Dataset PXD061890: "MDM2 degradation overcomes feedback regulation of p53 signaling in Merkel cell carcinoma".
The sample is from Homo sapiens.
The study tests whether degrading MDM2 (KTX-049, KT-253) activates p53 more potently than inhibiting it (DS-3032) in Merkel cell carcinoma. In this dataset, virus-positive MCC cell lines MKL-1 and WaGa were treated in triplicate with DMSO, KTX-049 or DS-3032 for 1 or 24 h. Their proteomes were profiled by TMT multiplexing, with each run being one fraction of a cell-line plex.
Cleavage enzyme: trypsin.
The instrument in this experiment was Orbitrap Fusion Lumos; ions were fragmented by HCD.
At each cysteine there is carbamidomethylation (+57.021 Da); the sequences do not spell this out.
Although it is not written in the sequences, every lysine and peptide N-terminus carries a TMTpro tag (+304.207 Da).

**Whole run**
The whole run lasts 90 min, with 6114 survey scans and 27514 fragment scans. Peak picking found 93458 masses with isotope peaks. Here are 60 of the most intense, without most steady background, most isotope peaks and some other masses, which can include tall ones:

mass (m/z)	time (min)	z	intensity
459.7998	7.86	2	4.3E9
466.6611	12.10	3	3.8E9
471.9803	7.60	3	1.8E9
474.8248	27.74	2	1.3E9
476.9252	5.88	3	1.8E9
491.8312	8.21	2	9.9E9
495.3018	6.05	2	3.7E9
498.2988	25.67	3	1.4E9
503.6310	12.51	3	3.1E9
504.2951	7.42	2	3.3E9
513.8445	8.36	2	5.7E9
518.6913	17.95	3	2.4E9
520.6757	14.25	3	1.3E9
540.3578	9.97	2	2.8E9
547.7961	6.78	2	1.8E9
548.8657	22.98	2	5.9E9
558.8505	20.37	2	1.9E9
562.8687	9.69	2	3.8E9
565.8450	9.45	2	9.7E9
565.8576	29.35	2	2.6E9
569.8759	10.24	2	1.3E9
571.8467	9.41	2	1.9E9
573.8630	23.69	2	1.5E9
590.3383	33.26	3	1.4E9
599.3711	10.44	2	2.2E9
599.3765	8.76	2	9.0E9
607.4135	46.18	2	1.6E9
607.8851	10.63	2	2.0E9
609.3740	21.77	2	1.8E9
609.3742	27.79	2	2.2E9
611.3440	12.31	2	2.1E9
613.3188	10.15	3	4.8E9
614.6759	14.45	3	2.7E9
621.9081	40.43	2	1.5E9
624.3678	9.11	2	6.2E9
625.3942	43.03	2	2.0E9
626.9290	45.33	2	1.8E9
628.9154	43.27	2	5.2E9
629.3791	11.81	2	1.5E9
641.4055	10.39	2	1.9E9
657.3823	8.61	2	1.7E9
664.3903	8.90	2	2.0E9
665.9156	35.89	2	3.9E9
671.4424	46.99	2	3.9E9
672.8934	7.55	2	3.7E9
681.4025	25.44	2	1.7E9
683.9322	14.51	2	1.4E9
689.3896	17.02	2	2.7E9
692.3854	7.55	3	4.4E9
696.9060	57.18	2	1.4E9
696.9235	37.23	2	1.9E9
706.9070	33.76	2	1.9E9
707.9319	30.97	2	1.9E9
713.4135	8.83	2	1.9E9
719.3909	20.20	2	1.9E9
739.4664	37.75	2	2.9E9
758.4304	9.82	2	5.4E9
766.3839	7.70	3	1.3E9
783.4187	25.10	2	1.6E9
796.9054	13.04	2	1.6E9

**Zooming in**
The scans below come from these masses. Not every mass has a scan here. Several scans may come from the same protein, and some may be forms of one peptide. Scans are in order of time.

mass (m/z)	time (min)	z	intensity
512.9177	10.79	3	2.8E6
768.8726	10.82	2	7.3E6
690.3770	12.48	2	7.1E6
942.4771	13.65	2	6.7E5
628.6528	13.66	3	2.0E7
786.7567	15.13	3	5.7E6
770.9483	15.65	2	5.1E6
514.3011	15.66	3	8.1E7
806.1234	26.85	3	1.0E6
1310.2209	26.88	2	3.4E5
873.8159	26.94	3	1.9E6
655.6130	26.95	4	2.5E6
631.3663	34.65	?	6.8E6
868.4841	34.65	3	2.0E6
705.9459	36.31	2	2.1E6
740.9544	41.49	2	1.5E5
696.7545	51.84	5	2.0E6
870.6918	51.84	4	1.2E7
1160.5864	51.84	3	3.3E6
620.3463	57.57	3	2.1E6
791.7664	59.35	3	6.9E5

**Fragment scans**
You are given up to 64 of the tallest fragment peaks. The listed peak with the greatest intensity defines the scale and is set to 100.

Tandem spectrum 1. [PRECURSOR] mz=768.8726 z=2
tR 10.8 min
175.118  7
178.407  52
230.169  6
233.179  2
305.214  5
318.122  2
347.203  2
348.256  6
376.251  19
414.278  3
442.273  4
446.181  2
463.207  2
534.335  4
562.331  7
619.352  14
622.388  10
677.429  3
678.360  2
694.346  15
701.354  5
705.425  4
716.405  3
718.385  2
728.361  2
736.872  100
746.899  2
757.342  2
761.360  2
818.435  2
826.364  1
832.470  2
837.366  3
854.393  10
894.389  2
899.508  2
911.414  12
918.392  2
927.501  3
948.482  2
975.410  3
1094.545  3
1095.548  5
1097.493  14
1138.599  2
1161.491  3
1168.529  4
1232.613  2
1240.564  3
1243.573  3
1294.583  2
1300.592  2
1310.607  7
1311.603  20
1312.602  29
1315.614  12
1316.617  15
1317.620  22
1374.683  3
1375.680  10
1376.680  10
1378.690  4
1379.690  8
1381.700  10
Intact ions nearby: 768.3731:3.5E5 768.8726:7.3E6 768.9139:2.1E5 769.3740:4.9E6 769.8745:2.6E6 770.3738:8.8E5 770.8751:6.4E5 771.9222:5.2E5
Peaks accounted for: y1 +R = 175.118, y3 +QC = 463.207, y7 = 918.392, y8 +G = 975.410, y9 +W = 1161.491, b1 +A = 376.251, b2 +W = 562.331, b3 +G = 619.352, b4 +P = 716.405, b6 +PN = 927.501, y2-NH3 = 318.122, y3-NH3 = 446.181, y6-CH4SO = 757.342, y7-CH4SO = 854.393, y8-CH4SO = 911.414, y9-CH4SO = 1097.493, b8-CH4SO = 1138.599, a1 = 348.256, a2 = 534.335, a6 = 899.508, p-CH4SO^2+ = 736.872, whole tag = 305.214
Plausible peptides:
- AWGPPNM[Oxidation]QCR - 90%
Source protein: Metastasis-associated protein MTA2 (MTA2, O94776)

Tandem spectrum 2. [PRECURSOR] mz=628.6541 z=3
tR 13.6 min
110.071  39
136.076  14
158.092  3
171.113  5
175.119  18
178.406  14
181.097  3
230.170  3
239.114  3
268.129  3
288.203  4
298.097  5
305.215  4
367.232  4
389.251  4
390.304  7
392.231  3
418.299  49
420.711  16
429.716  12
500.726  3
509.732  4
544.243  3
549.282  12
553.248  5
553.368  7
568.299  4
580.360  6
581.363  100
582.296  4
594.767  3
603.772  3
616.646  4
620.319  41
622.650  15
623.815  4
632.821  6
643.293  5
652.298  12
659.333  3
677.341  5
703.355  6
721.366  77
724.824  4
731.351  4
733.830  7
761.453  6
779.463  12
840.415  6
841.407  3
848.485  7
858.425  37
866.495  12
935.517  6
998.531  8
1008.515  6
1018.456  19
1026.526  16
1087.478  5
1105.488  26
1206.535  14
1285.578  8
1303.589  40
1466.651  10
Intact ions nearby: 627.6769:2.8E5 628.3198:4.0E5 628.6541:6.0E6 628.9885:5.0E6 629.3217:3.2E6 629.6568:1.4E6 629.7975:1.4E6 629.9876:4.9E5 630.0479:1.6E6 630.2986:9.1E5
Peaks accounted for: y1 +R = 175.119, y2 +L = 288.203, y3 +T = 389.251, y4 +C = 549.282, y5 +A = 620.319, y6 +T = 721.366, y7 +H = 858.425, y7^2+ = 429.716, y8 +C = 1018.456, y8^2+ = 509.732, y9 +S = 1105.488, y9^2+ = 553.248, y10 +T = 1206.535, y10^2+ = 603.772, y11 +P = 1303.589, y11^2+ = 652.298, y12 +Y = 1466.651, y12^2+ = 733.830, b1 +L = 418.299, b2 +Y = 581.363, b4 +PT = 779.463, b5 +S = 866.495, b6 +C = 1026.526, b7^2+ +H = 582.296, b8^2+ +T = 632.821, y1-NH3 = 158.092, y6-H2O = 703.355, y7-H2O = 840.415, y7-NH3 = 841.407, y7-H2O^2+ = 420.711, y8-H2O^2+ = 500.726, y9-H2O = 1087.478, y9-H2O^2+ = 544.243, y10-H2O^2+ = 594.767, y11-H2O = 1285.578, y11-H2O^2+ = 643.293, y12-H2O^2+ = 724.824, b4-H2O = 761.453, b5-H2O = 848.485, b6-H2O = 1008.515, b8-H2O^2+ = 623.815, b9-H2O^2+ = 659.333, a1 = 390.304, a2 = 553.368, a6 = 998.531, p-H2O^3+ = 622.650, internal-HT = 239.114, internal-CH = 298.097, imm. H = 110.071, imm. Y = 136.076, whole tag = 305.215
Plausible peptides:
- LYPTSCHTACTLR - 99%
Source protein: Lactadherin (MFGE8, Q08431)

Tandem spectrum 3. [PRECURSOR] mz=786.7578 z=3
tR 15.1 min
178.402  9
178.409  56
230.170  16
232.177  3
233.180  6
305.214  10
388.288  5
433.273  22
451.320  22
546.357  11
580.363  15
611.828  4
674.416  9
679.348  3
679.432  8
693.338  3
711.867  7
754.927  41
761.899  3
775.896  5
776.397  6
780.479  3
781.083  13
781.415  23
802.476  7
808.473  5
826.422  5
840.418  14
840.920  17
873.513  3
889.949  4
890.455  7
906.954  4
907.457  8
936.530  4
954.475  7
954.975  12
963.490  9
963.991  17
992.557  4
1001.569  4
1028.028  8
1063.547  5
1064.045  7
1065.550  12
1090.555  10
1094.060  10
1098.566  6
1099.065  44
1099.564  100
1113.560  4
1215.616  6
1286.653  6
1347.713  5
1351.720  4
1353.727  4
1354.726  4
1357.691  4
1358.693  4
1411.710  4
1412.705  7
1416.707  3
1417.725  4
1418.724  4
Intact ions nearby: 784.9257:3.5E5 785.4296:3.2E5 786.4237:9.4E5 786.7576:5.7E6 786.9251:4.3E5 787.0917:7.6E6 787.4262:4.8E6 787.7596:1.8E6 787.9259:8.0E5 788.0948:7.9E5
Peaks accounted for: y1 +K = 451.320, y2 +E = 580.363, y3 +V = 679.432, y4 +E = 808.473, y5 +Q = 936.530, y8 +GAE[Cation:Na] = 1215.616, y9 +A = 1286.653, y10 +A = 1357.691, y10^2+ = 679.348, y14^2+ = 906.954, y15^2+ +L = 963.490, b1 +Q = 433.273, b2 +L = 546.357, b3 +Q = 674.416, b4 +Q = 802.476, b5 +A = 873.513, b6 +Q = 1001.569, y15-NH3^2+ = 954.975, p-NH3^3+ = 781.083, whole tag = 305.214, p-NH3^3+ M+1 = 781.415, y14^2+ M+1 = 907.457, y15^2+ M+1 = 963.991, y10 M+1 = 1358.693
Plausible peptides:
- QLQQAQAAGAEQEVEK and a sodium ion in place of a proton (+21.982 Da), position not fixed by the fragments - 90%
Source protein: Flap endonuclease 1 (FEN1, P39748)

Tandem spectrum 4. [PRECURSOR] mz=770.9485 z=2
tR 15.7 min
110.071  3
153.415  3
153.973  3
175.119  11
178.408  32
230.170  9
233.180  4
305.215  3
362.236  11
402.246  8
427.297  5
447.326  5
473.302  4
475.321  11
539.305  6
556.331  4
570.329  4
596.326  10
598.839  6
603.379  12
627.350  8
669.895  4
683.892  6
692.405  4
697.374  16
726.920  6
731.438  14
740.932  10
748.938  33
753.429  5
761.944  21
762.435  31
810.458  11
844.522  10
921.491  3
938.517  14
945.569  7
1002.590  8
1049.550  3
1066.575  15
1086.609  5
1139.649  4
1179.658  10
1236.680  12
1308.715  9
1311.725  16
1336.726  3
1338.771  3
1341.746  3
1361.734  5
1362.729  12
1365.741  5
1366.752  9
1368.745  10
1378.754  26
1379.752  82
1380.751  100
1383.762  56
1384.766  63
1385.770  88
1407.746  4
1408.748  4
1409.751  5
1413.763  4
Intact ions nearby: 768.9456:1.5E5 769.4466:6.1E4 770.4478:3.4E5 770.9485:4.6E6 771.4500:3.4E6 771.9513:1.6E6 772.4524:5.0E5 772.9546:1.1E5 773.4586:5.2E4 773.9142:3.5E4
Peaks accounted for: y1 +R = 175.119, y4 +GGL = 402.246, y5 +H = 539.305, y6 +G = 596.326, y7 +T = 697.374, y8 +I = 810.458, y9 +Q = 938.517, y10 +Q = 1066.575, y11 +L = 1179.658, b1 +G = 362.236, b2 +L = 475.321, b3 +Q = 603.379, b4 +Q = 731.438, b5 +I = 844.522, b6 +T = 945.569, b7 +G = 1002.590, b8 +H = 1139.649, b8^2+ = 570.329, b9^2+ +G = 598.839, b10^2+ +G = 627.350, b11^2+ +L = 683.892, y9-NH3 = 921.491, y10-NH3 = 1049.550, a2 = 447.326, p-H2O^2+ = 761.944, p-NH3^2+ = 762.435, imm. H = 110.071, whole tag = 305.215
Plausible peptides:
- GLQQITGHGGLR - 99%
Source protein: NADH dehydrogenase [ubiquinone] 1 alpha subcomplex subunit 12 (NDUFA12, Q9UI09)

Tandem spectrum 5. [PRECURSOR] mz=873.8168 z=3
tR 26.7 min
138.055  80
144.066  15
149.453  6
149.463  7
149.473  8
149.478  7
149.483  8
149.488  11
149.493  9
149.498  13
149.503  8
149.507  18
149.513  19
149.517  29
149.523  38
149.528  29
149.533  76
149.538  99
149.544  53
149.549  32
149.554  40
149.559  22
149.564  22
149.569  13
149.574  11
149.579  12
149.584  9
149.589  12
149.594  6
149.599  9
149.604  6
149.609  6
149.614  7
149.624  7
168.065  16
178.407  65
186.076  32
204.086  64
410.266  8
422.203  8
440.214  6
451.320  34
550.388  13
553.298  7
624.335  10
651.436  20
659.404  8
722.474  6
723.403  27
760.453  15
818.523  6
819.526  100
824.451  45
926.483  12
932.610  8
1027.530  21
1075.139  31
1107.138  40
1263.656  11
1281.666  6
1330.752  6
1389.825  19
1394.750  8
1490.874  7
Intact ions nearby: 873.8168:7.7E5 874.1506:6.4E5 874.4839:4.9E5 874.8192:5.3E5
Peaks accounted for: y1 +K = 451.320, y2 +V = 550.388, y3 +T = 651.436, y4 +A = 722.474, y5 +P = 819.526, y5^2+ = 410.266, y6 +L = 932.610, y11 = 1389.825, y12 +T = 1490.874, b2 +TM[Oxidation] = 553.298, b3 +A = 624.335, b4 +V = 723.403, b5 +T = 824.451, b10 = 1281.666, b11 +L = 1394.750, b4-CH4SO = 659.404, b5-CH4SO = 760.453, b10-H2O = 1263.656, b11-CH4SO = 1330.752, HexNAc fragment oxonium = 138.055, HexNAc fragment oxonium = 144.066, HexNAc-2H2O oxonium = 168.065, HexNAc-H2O oxonium = 186.076, HexNAc oxonium = 204.086, Y0^2+ = 1107.138
Plausible peptides:
- TM[Oxidation]AVTPGTTTLPATVK with O-linked sugar of composition HexNAc2 (+406.159 Da); the site is not settled - 90%
Source protein: Host cell factor 1 (HCFC1, P51610)

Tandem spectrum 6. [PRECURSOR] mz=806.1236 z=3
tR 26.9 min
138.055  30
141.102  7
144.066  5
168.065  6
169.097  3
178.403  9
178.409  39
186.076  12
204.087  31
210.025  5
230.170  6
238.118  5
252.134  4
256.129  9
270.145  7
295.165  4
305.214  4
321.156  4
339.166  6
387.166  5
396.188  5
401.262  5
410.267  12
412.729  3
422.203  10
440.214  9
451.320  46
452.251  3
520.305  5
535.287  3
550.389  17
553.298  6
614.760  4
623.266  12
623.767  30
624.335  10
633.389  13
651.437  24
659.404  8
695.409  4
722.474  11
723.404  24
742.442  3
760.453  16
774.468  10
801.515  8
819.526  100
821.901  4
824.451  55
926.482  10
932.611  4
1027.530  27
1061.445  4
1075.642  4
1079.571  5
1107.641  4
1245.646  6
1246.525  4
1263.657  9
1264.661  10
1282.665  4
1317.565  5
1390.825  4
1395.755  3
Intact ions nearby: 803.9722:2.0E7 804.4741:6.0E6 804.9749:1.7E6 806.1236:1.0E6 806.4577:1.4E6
Peaks accounted for: no ion series assigned
Plausible peptides: no reliable match

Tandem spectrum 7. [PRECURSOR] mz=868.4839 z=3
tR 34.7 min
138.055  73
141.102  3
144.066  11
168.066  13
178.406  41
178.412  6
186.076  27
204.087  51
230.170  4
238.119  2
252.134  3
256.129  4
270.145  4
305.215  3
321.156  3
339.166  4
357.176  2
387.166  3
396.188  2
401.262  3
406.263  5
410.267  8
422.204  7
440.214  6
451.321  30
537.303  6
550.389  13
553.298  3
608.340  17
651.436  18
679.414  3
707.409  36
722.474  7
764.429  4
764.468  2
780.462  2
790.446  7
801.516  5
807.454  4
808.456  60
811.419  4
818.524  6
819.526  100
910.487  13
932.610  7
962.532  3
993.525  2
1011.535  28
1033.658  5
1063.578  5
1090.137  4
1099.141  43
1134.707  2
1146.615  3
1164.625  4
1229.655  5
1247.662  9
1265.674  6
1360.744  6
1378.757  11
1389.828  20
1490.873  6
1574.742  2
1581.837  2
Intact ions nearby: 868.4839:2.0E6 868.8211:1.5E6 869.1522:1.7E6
Peaks accounted for: y1 +K = 451.321, y2 +V = 550.389, y3 +T = 651.436, y4 +A = 722.474, y5 +P = 819.526, y5^2+ = 410.267, y6 +L = 932.610, y7 +T = 1033.658, y8 +T = 1134.707, y11 +PGT = 1389.828, y12 +T = 1490.873, b1 +T = 406.263, b2 +M = 537.303, b3 +A = 608.340, b4 +V = 707.409, b5 +T = 808.456, b7 +PG = 962.532, b8 +T = 1063.578, b9 +T = 1164.625, b10 +T = 1265.674, b11 +L = 1378.757, y5-H2O = 801.516, y5-H2O^2+ = 401.262, b5-H2O = 790.446, b9-H2O = 1146.615, b10-H2O = 1247.662, b11-H2O = 1360.744, a4 = 679.414, a5 = 780.462, HexNAc fragment oxonium = 138.055, HexNAc fragment oxonium = 144.066, HexNAc-2H2O oxonium = 168.066, HexNAc-H2O oxonium = 186.076, HexNAc oxonium = 204.087, Y0^2+ = 1099.141, internal-TPG-H2O = 238.119, internal-PAT-H2O = 252.134, internal-TPG = 256.129, internal-PAT = 270.145, internal-TPGT = 357.176, whole tag = 305.215
Plausible peptides:
- TMAVTPGTTTLPATVK + O-linked sugar of composition HexNAc2 (+406.159 Da) (site open) - 90%
Source protein: Host cell factor 1 (HCFC1, P51610)

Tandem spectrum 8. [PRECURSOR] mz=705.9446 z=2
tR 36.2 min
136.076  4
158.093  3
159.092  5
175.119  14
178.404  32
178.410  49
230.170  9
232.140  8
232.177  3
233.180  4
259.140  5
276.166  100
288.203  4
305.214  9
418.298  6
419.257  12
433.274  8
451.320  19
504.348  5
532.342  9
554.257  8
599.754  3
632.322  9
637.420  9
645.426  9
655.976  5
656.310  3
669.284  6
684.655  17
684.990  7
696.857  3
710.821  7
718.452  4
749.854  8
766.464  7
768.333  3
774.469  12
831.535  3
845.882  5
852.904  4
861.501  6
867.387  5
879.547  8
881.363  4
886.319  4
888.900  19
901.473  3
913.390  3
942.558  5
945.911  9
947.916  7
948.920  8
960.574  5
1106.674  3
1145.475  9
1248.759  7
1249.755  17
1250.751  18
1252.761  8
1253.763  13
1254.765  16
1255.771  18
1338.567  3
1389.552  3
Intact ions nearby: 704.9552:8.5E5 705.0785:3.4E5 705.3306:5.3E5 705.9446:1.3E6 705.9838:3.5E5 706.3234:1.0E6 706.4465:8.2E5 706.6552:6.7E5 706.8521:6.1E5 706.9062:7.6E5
Peaks accounted for: y1 +K = 451.320, y3 +SV = 637.420, y4 +E = 766.464, y5 +L = 879.547, b1 +N = 419.257, b2 +I = 532.342, b3 +L = 645.426, b4 +E = 774.469, b5 +S = 861.501, b6 +V = 960.574, b6-H2O = 942.558, a2 = 504.348, whole tag = 305.214
Plausible peptides:
- NILESVK - 99%
Source protein: Ribosomal protein S6 kinase beta-2 (RPS6KB2, Q9UBS0)

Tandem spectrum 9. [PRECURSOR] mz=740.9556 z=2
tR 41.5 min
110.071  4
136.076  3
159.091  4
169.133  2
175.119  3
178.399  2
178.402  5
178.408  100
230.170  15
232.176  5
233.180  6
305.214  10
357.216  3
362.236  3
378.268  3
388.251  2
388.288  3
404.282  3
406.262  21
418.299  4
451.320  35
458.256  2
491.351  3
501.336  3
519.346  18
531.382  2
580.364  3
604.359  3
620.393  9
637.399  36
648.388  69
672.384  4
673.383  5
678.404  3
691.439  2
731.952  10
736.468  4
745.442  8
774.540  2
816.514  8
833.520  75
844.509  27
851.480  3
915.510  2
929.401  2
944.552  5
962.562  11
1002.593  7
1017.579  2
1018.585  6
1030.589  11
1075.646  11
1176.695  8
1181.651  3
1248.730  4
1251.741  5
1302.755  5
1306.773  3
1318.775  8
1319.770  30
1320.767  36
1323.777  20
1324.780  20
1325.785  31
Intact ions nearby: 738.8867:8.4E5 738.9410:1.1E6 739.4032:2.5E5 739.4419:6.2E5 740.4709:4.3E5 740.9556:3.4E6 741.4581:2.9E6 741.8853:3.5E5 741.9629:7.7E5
Peaks accounted for: y1 +K = 451.320, y2 +W = 637.399, y3 +V = 736.468, y4 +P = 833.520, y5 +E = 962.562, y6 +L = 1075.646, b1 +T = 406.262, b2 +L = 519.346, b3 +E = 648.388, b4 +P = 745.442, b5 +V = 844.509, b6 +W = 1030.589, y5-H2O = 944.552, b2-H2O = 501.336, a1 = 378.268, a2 = 491.351, a3 = 620.393, a5 = 816.514, a6 = 1002.593, p-H2O^2+ = 731.952, imm. W = 159.091, whole tag = 305.214
Plausible peptides:
- TLEPVWK - 99%
Source protein: Rab11 family-interacting protein 2 (RAB11FIP2, Q7L804)

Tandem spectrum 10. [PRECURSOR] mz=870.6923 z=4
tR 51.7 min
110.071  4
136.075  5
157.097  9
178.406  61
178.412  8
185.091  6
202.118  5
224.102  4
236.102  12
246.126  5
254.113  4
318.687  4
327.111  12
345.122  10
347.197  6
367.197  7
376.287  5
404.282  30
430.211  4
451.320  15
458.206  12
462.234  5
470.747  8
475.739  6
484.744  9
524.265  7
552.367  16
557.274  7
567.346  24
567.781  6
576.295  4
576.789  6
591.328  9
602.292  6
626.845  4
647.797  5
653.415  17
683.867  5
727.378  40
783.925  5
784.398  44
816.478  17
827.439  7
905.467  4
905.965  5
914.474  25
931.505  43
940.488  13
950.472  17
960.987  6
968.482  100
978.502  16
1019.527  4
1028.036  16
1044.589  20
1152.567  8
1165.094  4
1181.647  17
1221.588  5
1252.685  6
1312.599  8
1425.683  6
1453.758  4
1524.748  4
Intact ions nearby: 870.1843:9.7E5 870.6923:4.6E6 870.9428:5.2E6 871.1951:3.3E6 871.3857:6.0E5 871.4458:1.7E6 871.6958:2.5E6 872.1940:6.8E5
Peaks accounted for: y1 +K = 451.320, y2 +T = 552.367, y3 +T = 653.415, y4 +Y = 816.478, y5 +D = 931.505, y6 +I = 1044.589, y7 +H = 1181.647, y7^2+ = 591.328, y8 +A = 1252.685, y8^2+ = 626.845, y9^2+ +N = 683.867, y10 +S = 1453.758, y11^2+ +L = 783.925, y12^2+ +S = 827.439, y14^2+ +SS = 914.474, y15^2+ +Q = 978.502, y16^2+ +V = 1028.036, b1 +V = 404.282, b2 +Y = 567.346, b3 +C = 727.378, b4 +G = 784.398, b6 +PS = 968.482, b8 +PS = 1152.567, b9 +C = 1312.599, b10 +L = 1425.683, b11 +V = 1524.748, y14-H2O^2+ = 905.467, y14-NH3^2+ = 905.965, y16-NH3^2+ = 1019.527, b6-H2O = 950.472, a1 = 376.287, a6 = 940.488, internal-PS-CO = 157.097, internal-PS = 185.091, internal-PSC-H2O = 327.111, internal-PSC = 345.122, internal-PSCL = 458.206, internal-PSCLV = 557.274, imm. H = 110.071, imm. Y = 136.075
Plausible peptides:
- VYCGPSPSCLVQSSSLSNAHIDYTTK - 99%
Source protein: Host cell factor 1 (HCFC1, P51610)

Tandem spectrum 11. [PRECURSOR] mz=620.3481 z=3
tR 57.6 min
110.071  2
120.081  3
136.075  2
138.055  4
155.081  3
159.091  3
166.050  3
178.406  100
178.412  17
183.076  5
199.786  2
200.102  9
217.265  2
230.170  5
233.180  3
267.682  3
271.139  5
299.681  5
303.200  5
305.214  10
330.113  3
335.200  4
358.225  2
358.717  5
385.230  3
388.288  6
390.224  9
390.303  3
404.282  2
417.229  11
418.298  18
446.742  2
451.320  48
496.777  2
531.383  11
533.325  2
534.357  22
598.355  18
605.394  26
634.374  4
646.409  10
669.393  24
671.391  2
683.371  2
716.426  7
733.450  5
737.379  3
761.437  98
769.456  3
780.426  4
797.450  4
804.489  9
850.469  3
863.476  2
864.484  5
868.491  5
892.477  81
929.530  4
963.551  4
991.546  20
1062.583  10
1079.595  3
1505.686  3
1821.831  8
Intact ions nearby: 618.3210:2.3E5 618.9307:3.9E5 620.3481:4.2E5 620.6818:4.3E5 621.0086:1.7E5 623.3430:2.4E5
Peaks accounted for: y1 +K = 451.320, y2 +M[Oxidation] = 598.355, y2^2+ = 299.681, y3 +A = 669.393, y3^2+ = 335.200, y4 +Q = 797.450, y5 +A = 868.491, b1 +L = 418.298, b2 +I = 531.383, b3 +D = 646.409, b4 +D = 761.437, b5 +M = 892.477, b6 +V = 991.546, b7 +A = 1062.583, y2-CH4SO = 534.357, y2-CH4SO^2+ = 267.682, y3-CH4SO = 605.394, y3-CH4SO^2+ = 303.200, y4-CH4SO = 733.450, y4-NH3 = 780.426, y5-CH4SO = 804.489, a1 = 390.303, a5 = 864.484, a6 = 963.551, internal-AQ = 200.102, internal-AQA = 271.139, whole tag = 305.214
Plausible peptides:
- LIDDMVAQAM[Oxidation]K - 99%
Source protein: Isocitrate dehydrogenase [NADP] cytoplasmic (IDH1, O75874)

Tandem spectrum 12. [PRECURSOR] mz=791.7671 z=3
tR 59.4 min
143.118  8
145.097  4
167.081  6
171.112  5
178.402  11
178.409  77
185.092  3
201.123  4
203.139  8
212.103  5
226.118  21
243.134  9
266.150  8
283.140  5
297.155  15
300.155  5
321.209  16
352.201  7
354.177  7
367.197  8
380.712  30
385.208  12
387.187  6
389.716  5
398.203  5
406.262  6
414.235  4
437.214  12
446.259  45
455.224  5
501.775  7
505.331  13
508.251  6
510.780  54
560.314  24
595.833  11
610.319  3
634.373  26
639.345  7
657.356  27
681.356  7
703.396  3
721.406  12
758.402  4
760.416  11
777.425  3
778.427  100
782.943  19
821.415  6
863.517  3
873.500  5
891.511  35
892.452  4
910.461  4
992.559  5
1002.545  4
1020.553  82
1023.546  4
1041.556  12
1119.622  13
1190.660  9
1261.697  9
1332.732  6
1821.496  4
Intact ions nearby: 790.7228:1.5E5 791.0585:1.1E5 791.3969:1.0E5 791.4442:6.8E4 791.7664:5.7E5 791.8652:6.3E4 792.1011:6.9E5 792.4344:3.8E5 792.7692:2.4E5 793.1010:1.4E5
Peaks accounted for: y2 +AL = 203.139, y7 = 657.356, y8 +T = 758.402, y11 +PSV = 1041.556, b1 +T = 406.262, b2 +V = 505.331, b3 +E = 634.373, b4 +S = 721.406, b5 +G = 778.427, b6 +L = 891.511, b7 +E = 1020.553, b8 +V = 1119.622, b9 +A = 1190.660, b10 +A = 1261.697, b11 +A = 1332.732, y5-H2O = 414.235, y7-H2O = 639.345, y11-H2O = 1023.546, b4-H2O = 703.396, b5-H2O = 760.416, b6-H2O = 873.500, b7-H2O = 1002.545, a6 = 863.517, a7 = 992.559, internal-GL-CO = 143.118, internal-PS-H2O = 167.081, internal-GL = 171.112, internal-PS = 185.092, internal-VT = 201.123, internal-PQ = 226.118, internal-LE = 243.134, internal-PQA = 297.155, internal-GLE = 300.155, internal-PQAG = 354.177, internal-PSVT = 385.208, internal-ESGL = 387.187, internal-TPQA = 398.203, internal-PQAGT = 455.224, internal-PSVTPQ = 610.319
Plausible peptides:
- TVESGLEVAAAPSVTPQAGTAL - 99%
Source protein: Host cell factor 1 (HCFC1, P51610)

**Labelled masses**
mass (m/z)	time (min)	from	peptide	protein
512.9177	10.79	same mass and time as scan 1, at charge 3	AWGPPNM[Oxidation]QCR	MTA2
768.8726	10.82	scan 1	AWGPPNM[Oxidation]QCR	MTA2
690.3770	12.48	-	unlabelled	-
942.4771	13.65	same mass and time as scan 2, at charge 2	LYPTSCHTACTLR	MFGE8
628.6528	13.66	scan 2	LYPTSCHTACTLR	MFGE8
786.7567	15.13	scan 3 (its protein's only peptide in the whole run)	QLQQAQAAGAEQEVEK and a sodium ion in place of a proton (+21.982 Da), position not fixed by the fragments	FEN1 (rests on one peptide)
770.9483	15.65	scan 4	GLQQITGHGGLR	NDUFA12
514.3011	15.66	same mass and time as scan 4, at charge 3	GLQQITGHGGLR	NDUFA12
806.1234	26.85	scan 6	unlabelled	-
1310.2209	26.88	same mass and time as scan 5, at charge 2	TM[Oxidation]AVTPGTTTLPATVK with O-linked sugar of composition HexNAc2 (+406.159 Da); the site is not settled	HCFC1
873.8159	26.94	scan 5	TM[Oxidation]AVTPGTTTLPATVK with O-linked sugar of composition HexNAc2 (+406.159 Da); the site is not settled	HCFC1
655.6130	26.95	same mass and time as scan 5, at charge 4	TM[Oxidation]AVTPGTTTLPATVK plus O-linked sugar of composition HexNAc2 (+406.159 Da), site not determined	HCFC1
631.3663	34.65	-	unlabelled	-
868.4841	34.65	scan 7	TMAVTPGTTTLPATVK + O-linked sugar of composition HexNAc2 (+406.159 Da) (site open)	HCFC1
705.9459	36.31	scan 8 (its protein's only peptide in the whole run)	NILESVK	RPS6KB2 (rests on one peptide)
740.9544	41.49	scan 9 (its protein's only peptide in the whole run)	TLEPVWK	RAB11FIP2 (rests on one peptide)
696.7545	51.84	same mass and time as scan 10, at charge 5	VYCGPSPSCLVQSSSLSNAHIDYTTK	HCFC1
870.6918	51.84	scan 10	VYCGPSPSCLVQSSSLSNAHIDYTTK	HCFC1
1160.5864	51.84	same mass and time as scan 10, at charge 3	VYCGPSPSCLVQSSSLSNAHIDYTTK	HCFC1
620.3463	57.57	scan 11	LIDDMVAQAM[Oxidation]K	IDH1
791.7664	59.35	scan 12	TVESGLEVAAAPSVTPQAGTAL	HCFC1

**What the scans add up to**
- Scans 5, 7, 10 and 12: 3 peptides of Host cell factor 1 (HCFC1, P51610). These scans cover residues 579-594, 1386-1407 and 1951-1976 of its 2035 residues.